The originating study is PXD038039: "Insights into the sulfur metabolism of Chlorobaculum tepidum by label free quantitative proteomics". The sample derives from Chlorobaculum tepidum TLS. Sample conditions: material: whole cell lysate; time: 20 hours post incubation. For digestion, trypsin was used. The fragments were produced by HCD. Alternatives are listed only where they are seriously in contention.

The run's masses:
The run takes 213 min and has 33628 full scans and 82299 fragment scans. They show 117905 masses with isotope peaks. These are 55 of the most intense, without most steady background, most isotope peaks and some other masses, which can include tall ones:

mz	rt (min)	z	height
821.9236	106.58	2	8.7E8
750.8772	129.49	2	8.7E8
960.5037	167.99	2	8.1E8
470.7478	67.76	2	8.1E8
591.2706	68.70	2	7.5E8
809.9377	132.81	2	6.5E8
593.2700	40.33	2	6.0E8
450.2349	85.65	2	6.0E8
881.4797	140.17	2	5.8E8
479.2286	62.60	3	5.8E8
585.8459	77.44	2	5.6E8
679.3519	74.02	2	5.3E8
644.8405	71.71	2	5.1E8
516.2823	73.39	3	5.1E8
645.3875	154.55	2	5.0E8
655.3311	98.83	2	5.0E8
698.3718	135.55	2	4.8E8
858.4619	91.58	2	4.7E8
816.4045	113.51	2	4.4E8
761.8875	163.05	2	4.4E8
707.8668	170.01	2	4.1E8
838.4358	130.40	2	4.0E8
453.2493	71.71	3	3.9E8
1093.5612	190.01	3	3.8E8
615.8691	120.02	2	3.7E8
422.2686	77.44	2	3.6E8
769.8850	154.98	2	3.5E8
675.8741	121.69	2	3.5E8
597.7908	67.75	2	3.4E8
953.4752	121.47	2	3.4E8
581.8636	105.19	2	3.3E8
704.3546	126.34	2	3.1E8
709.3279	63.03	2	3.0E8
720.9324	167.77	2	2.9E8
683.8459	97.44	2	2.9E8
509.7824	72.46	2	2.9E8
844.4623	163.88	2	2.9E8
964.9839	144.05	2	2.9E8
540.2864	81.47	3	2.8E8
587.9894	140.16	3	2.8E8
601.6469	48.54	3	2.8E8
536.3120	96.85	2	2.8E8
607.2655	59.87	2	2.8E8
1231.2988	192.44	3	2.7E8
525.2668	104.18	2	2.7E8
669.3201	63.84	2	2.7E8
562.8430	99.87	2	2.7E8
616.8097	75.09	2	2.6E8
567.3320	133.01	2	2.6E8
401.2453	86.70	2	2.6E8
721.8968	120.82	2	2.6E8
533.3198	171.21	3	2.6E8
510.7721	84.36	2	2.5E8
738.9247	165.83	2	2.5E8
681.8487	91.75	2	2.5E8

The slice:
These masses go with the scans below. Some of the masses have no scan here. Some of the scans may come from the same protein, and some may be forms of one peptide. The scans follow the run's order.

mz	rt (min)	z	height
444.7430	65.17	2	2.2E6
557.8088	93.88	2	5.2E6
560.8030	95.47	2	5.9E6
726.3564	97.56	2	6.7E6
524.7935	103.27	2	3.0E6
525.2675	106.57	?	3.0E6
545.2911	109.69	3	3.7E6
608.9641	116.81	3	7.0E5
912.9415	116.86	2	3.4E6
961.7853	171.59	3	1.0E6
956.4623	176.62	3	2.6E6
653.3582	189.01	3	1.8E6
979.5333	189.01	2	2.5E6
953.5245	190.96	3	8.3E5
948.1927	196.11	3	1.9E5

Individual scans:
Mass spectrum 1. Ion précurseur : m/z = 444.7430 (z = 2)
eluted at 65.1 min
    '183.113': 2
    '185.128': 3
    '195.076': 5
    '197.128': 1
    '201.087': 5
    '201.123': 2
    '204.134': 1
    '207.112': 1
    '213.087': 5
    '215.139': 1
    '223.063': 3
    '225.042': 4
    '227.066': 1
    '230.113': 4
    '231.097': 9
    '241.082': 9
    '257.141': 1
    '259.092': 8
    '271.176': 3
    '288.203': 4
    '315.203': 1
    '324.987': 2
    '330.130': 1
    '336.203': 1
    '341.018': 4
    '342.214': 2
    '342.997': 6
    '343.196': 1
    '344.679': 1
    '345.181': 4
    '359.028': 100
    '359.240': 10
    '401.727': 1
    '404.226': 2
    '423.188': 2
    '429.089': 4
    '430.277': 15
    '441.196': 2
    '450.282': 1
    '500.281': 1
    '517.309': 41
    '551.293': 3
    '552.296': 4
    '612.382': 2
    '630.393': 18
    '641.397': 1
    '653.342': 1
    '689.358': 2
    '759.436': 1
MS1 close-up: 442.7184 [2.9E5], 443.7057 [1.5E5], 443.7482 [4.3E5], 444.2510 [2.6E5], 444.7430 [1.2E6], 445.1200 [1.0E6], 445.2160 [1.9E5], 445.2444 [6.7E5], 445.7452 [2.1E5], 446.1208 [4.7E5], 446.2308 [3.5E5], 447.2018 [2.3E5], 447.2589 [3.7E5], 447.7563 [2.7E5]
Likeliest peptide: EELSAAIR
Conf.: near certain
Source protein: Carboxyl-terminal protease (ctpA-2, Q8KAA8)
Fragment assignments: 183.113 = int LS-H2O, 185.128 = int AI, 201.123 = int LS, 230.113 = int SAA, 231.097 = a2, 241.082 = b2-H2O, 259.092 = b2, 271.176 = y2-NH3, 288.203 = y2, 342.214 = y3-NH3, 343.196 = int LSAA, 359.240 = y3, 430.277 = y4, 441.196 = b4-H2O, 500.281 = y5-NH3, 517.309 = y5, 612.382 = y6-H2O, 630.393 = y6, 759.436 = y7

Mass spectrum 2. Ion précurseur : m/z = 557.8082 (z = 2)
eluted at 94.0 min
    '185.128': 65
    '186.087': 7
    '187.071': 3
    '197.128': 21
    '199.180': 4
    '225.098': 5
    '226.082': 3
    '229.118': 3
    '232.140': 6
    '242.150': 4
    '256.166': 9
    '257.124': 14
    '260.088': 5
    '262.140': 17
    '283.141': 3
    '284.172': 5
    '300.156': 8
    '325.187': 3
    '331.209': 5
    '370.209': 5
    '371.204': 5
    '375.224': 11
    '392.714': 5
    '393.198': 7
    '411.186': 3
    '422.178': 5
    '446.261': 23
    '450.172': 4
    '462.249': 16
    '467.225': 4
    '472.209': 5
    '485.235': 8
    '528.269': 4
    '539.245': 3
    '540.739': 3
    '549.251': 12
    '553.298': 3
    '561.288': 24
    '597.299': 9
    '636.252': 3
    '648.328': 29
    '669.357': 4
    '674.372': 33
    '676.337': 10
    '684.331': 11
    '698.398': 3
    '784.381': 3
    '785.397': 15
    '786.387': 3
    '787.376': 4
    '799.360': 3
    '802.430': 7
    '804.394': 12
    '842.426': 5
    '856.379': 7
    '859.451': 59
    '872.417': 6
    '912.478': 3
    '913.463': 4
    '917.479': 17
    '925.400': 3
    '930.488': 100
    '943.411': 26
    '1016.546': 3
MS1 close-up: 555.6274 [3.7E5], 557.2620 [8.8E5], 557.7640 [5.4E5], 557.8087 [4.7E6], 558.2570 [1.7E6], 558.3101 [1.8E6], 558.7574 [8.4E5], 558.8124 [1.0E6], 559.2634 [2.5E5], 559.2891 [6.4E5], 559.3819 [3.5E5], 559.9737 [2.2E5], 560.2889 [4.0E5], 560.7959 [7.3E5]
Likeliest peptide: ALAGQLDALDK
Conf.: near certain
Source protein: Carboxyl-terminal protease (ctpA-2, Q8KAA8)
Fragment assignments: 185.128 = b2, 186.087 = int GQ, 187.071 = int DA, 229.118 = int LD, 242.150 = int QL, 256.166 = b3, 257.124 = int AGQ, 262.140 = y2, 300.156 = int LDA, 370.209 = int LAGQ, 375.224 = y3, 392.714 = y7-H2O 2+, 446.261 = y4, 561.288 = y5, 669.357 = b7, 674.372 = y6, 785.397 = y7-NH3, 802.430 = y7, 842.426 = y8-NH3, 859.451 = y8, 912.478 = y9-H2O, 913.463 = y9-NH3, 930.488 = y9

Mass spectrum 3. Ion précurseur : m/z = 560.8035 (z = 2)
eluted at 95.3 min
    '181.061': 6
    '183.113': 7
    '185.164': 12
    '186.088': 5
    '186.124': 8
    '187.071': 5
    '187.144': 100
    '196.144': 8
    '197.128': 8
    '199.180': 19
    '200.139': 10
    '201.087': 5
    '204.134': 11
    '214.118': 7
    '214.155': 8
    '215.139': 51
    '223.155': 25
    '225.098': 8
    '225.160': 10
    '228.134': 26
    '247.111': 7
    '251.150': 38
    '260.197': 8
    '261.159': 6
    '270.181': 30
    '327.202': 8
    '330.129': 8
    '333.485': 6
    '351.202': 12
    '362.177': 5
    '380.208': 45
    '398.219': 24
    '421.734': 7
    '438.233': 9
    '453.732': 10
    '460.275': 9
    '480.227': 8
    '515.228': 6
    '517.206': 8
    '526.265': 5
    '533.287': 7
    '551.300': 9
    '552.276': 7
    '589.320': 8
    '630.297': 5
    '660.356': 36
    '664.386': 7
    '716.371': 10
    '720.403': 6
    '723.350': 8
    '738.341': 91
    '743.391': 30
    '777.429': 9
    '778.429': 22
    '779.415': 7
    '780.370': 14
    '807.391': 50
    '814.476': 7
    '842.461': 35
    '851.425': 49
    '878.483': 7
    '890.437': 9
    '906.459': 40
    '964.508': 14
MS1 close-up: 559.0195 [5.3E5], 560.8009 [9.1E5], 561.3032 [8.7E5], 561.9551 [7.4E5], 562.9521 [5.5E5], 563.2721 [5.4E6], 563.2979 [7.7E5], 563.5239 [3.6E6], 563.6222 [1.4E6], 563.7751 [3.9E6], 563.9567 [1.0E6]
Likeliest peptide: GVILGENSFGK
Conf.: near certain
Source protein: Carboxyl-terminal protease (ctpA-2, Q8KAA8)
Fragment assignments: 186.124 = y2-H2O, 204.134 = y2, 270.181 = b3, 351.202 = y3, 438.233 = y4, 552.276 = y5, 738.341 = y7, 851.425 = y8, 964.508 = y9

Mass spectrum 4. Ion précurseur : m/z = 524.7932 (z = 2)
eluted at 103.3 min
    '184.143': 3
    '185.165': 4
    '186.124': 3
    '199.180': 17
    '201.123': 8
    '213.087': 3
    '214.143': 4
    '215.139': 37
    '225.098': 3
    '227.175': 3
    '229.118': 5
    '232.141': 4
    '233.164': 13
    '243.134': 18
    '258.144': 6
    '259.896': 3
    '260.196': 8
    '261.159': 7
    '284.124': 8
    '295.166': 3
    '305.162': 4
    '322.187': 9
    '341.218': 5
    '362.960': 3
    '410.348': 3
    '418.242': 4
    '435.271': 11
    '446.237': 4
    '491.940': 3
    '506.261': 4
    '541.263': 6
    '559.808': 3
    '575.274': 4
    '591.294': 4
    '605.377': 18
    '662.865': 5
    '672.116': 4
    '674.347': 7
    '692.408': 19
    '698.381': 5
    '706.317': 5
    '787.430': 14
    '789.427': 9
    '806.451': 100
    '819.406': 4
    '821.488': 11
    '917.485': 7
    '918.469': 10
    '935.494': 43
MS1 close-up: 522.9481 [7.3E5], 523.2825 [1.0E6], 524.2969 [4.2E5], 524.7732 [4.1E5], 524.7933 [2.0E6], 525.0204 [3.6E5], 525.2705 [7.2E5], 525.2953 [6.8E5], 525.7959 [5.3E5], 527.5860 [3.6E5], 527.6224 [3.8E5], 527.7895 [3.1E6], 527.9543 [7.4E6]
Likeliest peptide: IENSGLLFR
Conf.: near certain
Source protein: Carboxyl-terminal protease (ctpA-2, Q8KAA8)
Fragment assignments: 199.180 = int LL-CO, 215.139 = a2, 227.175 = int LL, 233.164 = int LF-CO, 243.134 = b2, 258.144 = int SGL, 261.159 = int LF, 305.162 = y2-NH3, 322.187 = y2, 418.242 = y3-NH3, 435.271 = y3, 605.377 = y5, 692.408 = y6, 789.427 = y7-NH3, 806.451 = y7, 917.485 = y8-H2O, 918.469 = y8-NH3, 935.494 = y8

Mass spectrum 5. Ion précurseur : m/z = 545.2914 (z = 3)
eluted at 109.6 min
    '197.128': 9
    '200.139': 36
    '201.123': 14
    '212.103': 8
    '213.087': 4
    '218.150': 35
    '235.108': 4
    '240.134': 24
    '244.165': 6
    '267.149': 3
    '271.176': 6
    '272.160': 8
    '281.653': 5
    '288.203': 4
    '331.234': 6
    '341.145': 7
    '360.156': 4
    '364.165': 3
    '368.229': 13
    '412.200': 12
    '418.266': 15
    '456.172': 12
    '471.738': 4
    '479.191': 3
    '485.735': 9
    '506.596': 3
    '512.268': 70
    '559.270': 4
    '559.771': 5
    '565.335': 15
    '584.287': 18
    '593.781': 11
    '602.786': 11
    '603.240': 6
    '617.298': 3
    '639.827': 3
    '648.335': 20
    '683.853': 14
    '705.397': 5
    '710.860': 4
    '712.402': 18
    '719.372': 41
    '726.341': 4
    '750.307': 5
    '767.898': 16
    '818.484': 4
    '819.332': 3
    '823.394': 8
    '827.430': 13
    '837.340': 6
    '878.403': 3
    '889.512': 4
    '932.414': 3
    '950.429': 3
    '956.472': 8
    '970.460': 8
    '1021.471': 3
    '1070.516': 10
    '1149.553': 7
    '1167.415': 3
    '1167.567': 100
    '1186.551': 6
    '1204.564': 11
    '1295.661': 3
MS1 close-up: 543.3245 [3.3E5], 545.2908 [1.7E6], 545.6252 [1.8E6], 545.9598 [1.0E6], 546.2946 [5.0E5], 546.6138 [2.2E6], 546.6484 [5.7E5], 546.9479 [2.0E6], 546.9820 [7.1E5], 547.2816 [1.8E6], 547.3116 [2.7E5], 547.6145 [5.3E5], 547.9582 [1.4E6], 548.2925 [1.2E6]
Likeliest peptide: VPAAKPNEDFFSIAK
Conf.: near certain
Source protein: Carboxyl-terminal protease (ctpA-2, Q8KAA8)
Fragment assignments: 197.128 = b2, 200.139 = y2-H2O, 201.123 = y2-NH3, 212.103 = int PN, 218.150 = y2, 235.108 = int FS, 240.134 = int PAA, 271.176 = int AAK, 272.160 = int SIA, 331.234 = y3, 341.145 = int PNE, 368.229 = int PAAK, 418.266 = y4, 456.172 = int PNED, 512.268 = y14 3+, 565.335 = y5, 584.287 = y10 2+, 603.240 = int PNEDF, 639.827 = y11-NH3 2+, 648.335 = y11 2+, 683.853 = y12 2+, 710.860 = y13-NH3 2+, 712.402 = y6, 719.372 = y13 2+, 750.307 = int PNEDFF, 767.898 = y14 2+, 827.430 = y7, 956.472 = y8, 1070.516 = y9, 1149.553 = y10-H2O, 1167.567 = y10, 1295.661 = y11

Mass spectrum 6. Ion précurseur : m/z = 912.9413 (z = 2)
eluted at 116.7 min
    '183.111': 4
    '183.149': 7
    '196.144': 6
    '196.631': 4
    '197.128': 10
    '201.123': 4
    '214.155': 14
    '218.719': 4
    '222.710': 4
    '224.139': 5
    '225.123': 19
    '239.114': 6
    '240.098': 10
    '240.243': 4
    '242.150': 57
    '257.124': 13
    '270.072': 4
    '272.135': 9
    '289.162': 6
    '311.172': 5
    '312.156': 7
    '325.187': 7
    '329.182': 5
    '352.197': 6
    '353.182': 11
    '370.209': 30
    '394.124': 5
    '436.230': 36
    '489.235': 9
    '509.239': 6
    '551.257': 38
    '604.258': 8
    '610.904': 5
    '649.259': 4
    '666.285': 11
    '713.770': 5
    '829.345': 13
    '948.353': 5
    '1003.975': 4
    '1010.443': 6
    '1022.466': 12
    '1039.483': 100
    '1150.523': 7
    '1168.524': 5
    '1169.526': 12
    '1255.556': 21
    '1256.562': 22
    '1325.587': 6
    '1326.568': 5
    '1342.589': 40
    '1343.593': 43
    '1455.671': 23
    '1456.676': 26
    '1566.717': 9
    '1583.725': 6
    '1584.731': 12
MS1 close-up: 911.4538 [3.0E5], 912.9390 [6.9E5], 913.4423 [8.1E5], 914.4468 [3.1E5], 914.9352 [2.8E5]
Likeliest peptide: LQQLSSEPLYDDFNR
Conf.: near certain
Source protein: Carboxyl-terminal protease (ctpA-2, Q8KAA8)
Fragment assignments: 183.111 = int LS-H2O, 201.123 = int LS, 214.155 = a2, 224.139 = b2-H2O, 225.123 = b2-NH3, 242.150 = b2, 257.124 = int QQ, 272.135 = y2-NH3, 289.162 = y2, 311.172 = int QLS-H2O, 329.182 = int QLS, 352.197 = b3-H2O, 353.182 = b3-NH3, 370.209 = b3, 394.124 = int YDD, 436.230 = y3, 489.235 = int PLYD, 551.257 = y4, 604.258 = int PLYDD, 649.259 = y5-NH3, 666.285 = y5, 829.345 = y6, 1022.466 = y8-NH3, 1039.483 = y8, 1150.523 = y9-H2O, 1168.524 = y9, 1255.556 = y10, 1256.562 = y10 13C, 1342.589 = y11, 1343.593 = y11 13C, 1455.671 = y12, 1456.676 = y12 13C, 1566.717 = y13-NH3, 1583.725 = y13

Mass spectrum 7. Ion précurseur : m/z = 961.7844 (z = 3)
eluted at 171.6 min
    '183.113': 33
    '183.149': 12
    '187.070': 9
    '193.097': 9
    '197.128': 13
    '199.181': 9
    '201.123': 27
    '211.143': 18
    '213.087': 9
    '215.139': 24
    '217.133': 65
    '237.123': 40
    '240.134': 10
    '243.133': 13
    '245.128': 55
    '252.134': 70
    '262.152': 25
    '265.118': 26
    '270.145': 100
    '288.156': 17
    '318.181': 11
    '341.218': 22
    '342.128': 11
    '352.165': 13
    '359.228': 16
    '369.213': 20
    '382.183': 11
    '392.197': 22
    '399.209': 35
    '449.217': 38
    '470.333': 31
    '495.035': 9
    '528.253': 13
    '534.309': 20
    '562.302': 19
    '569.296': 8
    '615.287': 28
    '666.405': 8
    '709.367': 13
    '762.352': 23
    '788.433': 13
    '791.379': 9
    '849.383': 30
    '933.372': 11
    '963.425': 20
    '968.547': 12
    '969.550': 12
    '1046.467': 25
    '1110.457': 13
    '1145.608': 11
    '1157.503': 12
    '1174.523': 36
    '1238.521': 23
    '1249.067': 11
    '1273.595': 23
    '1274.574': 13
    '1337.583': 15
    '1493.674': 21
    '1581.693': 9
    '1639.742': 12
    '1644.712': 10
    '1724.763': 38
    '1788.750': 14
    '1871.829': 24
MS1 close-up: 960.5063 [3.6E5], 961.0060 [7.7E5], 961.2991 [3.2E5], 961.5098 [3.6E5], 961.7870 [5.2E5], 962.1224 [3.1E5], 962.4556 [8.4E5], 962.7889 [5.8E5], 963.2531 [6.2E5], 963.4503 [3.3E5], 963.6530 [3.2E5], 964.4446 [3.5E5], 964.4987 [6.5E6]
Likeliest peptide: ISSVPFFGLFGSSGYVQM(+15.99)NSFSEHSR
Conf.: near certain
Source protein: Carboxyl-terminal protease (ctpA-2, Q8KAA8)
Fragment assignments: 183.113 = b2-H2O, 201.123 = b2, 245.128 = y2-NH3, 262.152 = y2, 270.145 = b3-H2O, 288.156 = b3, 318.181 = int FGL, 352.165 = int FFG, 369.213 = b4-H2O, 382.183 = y3-NH3, 392.197 = int PFF, 399.209 = y3, 449.217 = int PFFG, 528.253 = y4, 562.302 = int PFFGL, 615.287 = y5, 709.367 = int PFFGLF, 762.352 = y6, 849.383 = y7, 963.425 = y8, 1046.467 = y9-CH4SO, 1110.457 = y9, 1174.523 = y10-CH4SO, 1238.521 = y10, 1249.067 = y22 2+, 1273.595 = y11-CH4SO, 1337.583 = y11, 1493.674 = y13-CH4SO, 1644.712 = y14, 1724.763 = y16-CH4SO, 1788.750 = y16, 1871.829 = y17-CH4SO

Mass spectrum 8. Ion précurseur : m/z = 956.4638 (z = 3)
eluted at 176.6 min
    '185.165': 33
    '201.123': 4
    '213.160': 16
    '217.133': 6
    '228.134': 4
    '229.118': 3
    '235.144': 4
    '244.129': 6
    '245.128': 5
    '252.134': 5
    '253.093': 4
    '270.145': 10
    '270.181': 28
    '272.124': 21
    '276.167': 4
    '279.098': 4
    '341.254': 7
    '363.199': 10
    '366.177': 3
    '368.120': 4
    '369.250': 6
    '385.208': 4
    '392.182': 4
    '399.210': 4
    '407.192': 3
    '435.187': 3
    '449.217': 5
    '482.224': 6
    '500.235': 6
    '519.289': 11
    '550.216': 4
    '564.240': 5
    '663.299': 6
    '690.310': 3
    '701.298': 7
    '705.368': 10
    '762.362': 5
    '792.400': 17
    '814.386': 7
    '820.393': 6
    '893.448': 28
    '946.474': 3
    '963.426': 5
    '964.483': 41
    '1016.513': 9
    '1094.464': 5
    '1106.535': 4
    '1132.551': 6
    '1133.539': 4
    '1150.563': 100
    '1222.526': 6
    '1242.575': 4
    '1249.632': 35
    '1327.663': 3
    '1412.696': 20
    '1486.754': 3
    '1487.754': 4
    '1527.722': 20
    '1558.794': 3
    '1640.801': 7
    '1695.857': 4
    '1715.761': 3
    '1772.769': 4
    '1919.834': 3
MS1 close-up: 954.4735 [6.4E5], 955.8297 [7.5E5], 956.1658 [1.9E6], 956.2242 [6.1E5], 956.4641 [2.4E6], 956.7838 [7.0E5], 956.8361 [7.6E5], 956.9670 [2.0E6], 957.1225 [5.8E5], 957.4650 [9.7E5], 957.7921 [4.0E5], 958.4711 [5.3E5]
Compared with scan 7, this peptide measures about 15.96 Da lighter. The peaks in common include scan 7's b2, y3, y6 and y8. Moved by the same mass: that scan's y16 to 1772.769.
Likeliest peptide: ISSVPFFGLFGSSGYVQMNSFSEHSR
Conf.: very likely
Source protein: Carboxyl-terminal protease (ctpA-2, Q8KAA8)
Fragment assignments: 201.123 = b2, 245.128 = y2-NH3, 270.145 = b3-H2O, 399.210 = y3, 482.224 = y8 2+, 762.362 = y6, 963.426 = y8, 1094.464 = y9, 1222.526 = y10, 1715.761 = y15, 1772.769 = y16, 1919.834 = y17

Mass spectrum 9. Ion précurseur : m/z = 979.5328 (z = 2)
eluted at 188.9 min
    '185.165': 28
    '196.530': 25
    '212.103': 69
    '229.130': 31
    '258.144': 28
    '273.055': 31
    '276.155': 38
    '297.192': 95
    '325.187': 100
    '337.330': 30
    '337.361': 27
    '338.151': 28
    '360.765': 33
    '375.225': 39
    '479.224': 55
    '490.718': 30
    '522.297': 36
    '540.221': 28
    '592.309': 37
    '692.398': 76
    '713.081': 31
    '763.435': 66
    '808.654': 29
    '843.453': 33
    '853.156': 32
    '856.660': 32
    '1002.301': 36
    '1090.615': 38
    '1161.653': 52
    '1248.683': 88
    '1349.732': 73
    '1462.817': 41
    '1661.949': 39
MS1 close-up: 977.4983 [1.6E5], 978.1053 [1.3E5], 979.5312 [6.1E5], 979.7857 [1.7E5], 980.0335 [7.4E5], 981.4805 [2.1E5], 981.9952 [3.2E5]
Likeliest peptide: GNPGGLLTSAVEVAGLFVEK
Conf.: near certain
Source protein: Carboxyl-terminal protease (ctpA-2, Q8KAA8)
Fragment assignments: 212.103 = int NP, 258.144 = y2-H2O, 276.155 = y2, 325.187 = int PGGL, 375.225 = y3, 479.224 = b6-NH3, 522.297 = y4, 592.309 = b7-NH3, 692.398 = y6, 763.435 = y7, 1090.615 = y10, 1161.653 = y11, 1248.683 = y12, 1349.732 = y13, 1462.817 = y14

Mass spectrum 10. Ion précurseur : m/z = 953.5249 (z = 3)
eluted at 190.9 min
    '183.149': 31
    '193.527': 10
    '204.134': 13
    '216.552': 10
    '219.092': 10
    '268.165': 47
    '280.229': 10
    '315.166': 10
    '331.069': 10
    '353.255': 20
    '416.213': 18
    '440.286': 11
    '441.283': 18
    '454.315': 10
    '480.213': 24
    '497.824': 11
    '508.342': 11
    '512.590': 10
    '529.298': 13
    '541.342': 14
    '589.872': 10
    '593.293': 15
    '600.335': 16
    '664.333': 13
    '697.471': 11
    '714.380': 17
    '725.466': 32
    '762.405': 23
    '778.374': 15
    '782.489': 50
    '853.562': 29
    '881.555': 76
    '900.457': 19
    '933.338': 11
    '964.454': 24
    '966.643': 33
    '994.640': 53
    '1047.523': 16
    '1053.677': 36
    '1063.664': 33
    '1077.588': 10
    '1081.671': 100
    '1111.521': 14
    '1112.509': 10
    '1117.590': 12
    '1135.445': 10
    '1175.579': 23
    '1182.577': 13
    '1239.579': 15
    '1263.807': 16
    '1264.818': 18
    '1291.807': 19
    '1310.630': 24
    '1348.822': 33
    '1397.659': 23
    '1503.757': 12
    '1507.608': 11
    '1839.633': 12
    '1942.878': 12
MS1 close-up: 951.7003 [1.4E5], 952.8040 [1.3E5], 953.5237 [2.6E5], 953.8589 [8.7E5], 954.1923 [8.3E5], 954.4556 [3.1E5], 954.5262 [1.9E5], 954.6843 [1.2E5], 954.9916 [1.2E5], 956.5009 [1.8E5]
Likeliest peptide: RVVVTGIGVLSPIGLSAGAFWNALM(+15.99)EGK
Conf.: near certain
Source protein: 3-oxoacyl-[acyl-carrier-protein] synthase 2 (fabF, Q8KAN8)
Fragment assignments: 204.134 = y2, 268.165 = int PIG, 315.166 = y3-H2O, 416.213 = y4-CH4SO, 441.283 = b9 2+, 454.315 = b4, 480.213 = y4, 497.824 = b10 2+, 529.298 = y5-CH4SO, 541.342 = b11 2+, 589.872 = b12 2+, 593.293 = y5, 600.335 = y6-CH4SO, 664.333 = y6, 697.471 = a7, 714.380 = y7-CH4SO, 725.466 = b7, 778.374 = y7, 782.489 = b8, 853.562 = a9, 881.555 = b9, 900.457 = y8-CH4SO, 964.454 = y8, 966.643 = a10, 994.640 = b10, 1047.523 = y9-CH4SO, 1053.677 = a11, 1063.664 = b11-H2O, 1081.671 = b11, 1111.521 = y9, 1175.579 = y11-CH4SO, 1182.577 = y10, 1239.579 = y11, 1263.807 = a13, 1264.818 = a13 13C, 1291.807 = b13, 1310.630 = y12, 1348.822 = b14, 1397.659 = y13, 1503.757 = y15-CH4SO

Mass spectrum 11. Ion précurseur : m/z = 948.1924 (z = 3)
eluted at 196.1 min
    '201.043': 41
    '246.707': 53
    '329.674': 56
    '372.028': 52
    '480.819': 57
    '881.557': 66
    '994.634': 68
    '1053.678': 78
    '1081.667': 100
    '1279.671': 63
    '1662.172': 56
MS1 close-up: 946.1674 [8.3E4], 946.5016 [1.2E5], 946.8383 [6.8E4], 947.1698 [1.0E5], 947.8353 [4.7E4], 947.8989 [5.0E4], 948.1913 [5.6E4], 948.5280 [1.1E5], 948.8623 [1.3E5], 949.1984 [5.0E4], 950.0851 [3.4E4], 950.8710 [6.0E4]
Compared with scan 10, the neutral mass is about 16.00 Da lighter. Recurring here: that scan's b9, b10 and b11.
Likeliest peptide: RVVVTGIGVLSPIGLSAGAFWNALMEGK
Conf.: toss-up
Source protein: 3-oxoacyl-[acyl-carrier-protein] synthase 2 (fabF, Q8KAN8), if the peptide is right
Fragment assignments: 881.557 = b9, 994.634 = b10, 1053.678 = a11, 1081.667 = b11

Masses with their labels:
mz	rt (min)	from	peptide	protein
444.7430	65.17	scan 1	EELSAAIR	ctpA-2
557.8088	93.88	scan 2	ALAGQLDALDK	ctpA-2
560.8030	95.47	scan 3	GVILGENSFGK	ctpA-2
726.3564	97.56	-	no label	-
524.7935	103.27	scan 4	IENSGLLFR	ctpA-2
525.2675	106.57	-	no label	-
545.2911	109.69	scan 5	VPAAKPNEDFFSIAK	ctpA-2
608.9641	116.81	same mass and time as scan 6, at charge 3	LQQLSSEPLYDDFNR	ctpA-2
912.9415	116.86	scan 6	LQQLSSEPLYDDFNR	ctpA-2
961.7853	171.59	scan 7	ISSVPFFGLFGSSGYVQM(+15.99)NSFSEHSR	ctpA-2
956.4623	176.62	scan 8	ISSVPFFGLFGSSGYVQMNSFSEHSR	ctpA-2
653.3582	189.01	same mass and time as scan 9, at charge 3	GNPGGLLTSAVEVAGLFVEK	ctpA-2
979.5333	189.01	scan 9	GNPGGLLTSAVEVAGLFVEK	ctpA-2
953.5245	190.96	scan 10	RVVVTGIGVLSPIGLSAGAFWNALM(+15.99)EGK	fabF
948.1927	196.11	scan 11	RVVVTGIGVLSPIGLSAGAFWNALMEGK (uncertain)	fabF, if the peptide is right

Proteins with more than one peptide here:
- Scans 1, 2, 3, 4, 5, 6, 7, 8 and 9: 8 peptides of Carboxyl-terminal protease (ctpA-2, Q8KAA8). These scans cover residues 41-55, 203-236, 258-277, 333-343, 431-439, 453-467 and 500-510 of its 574 residues.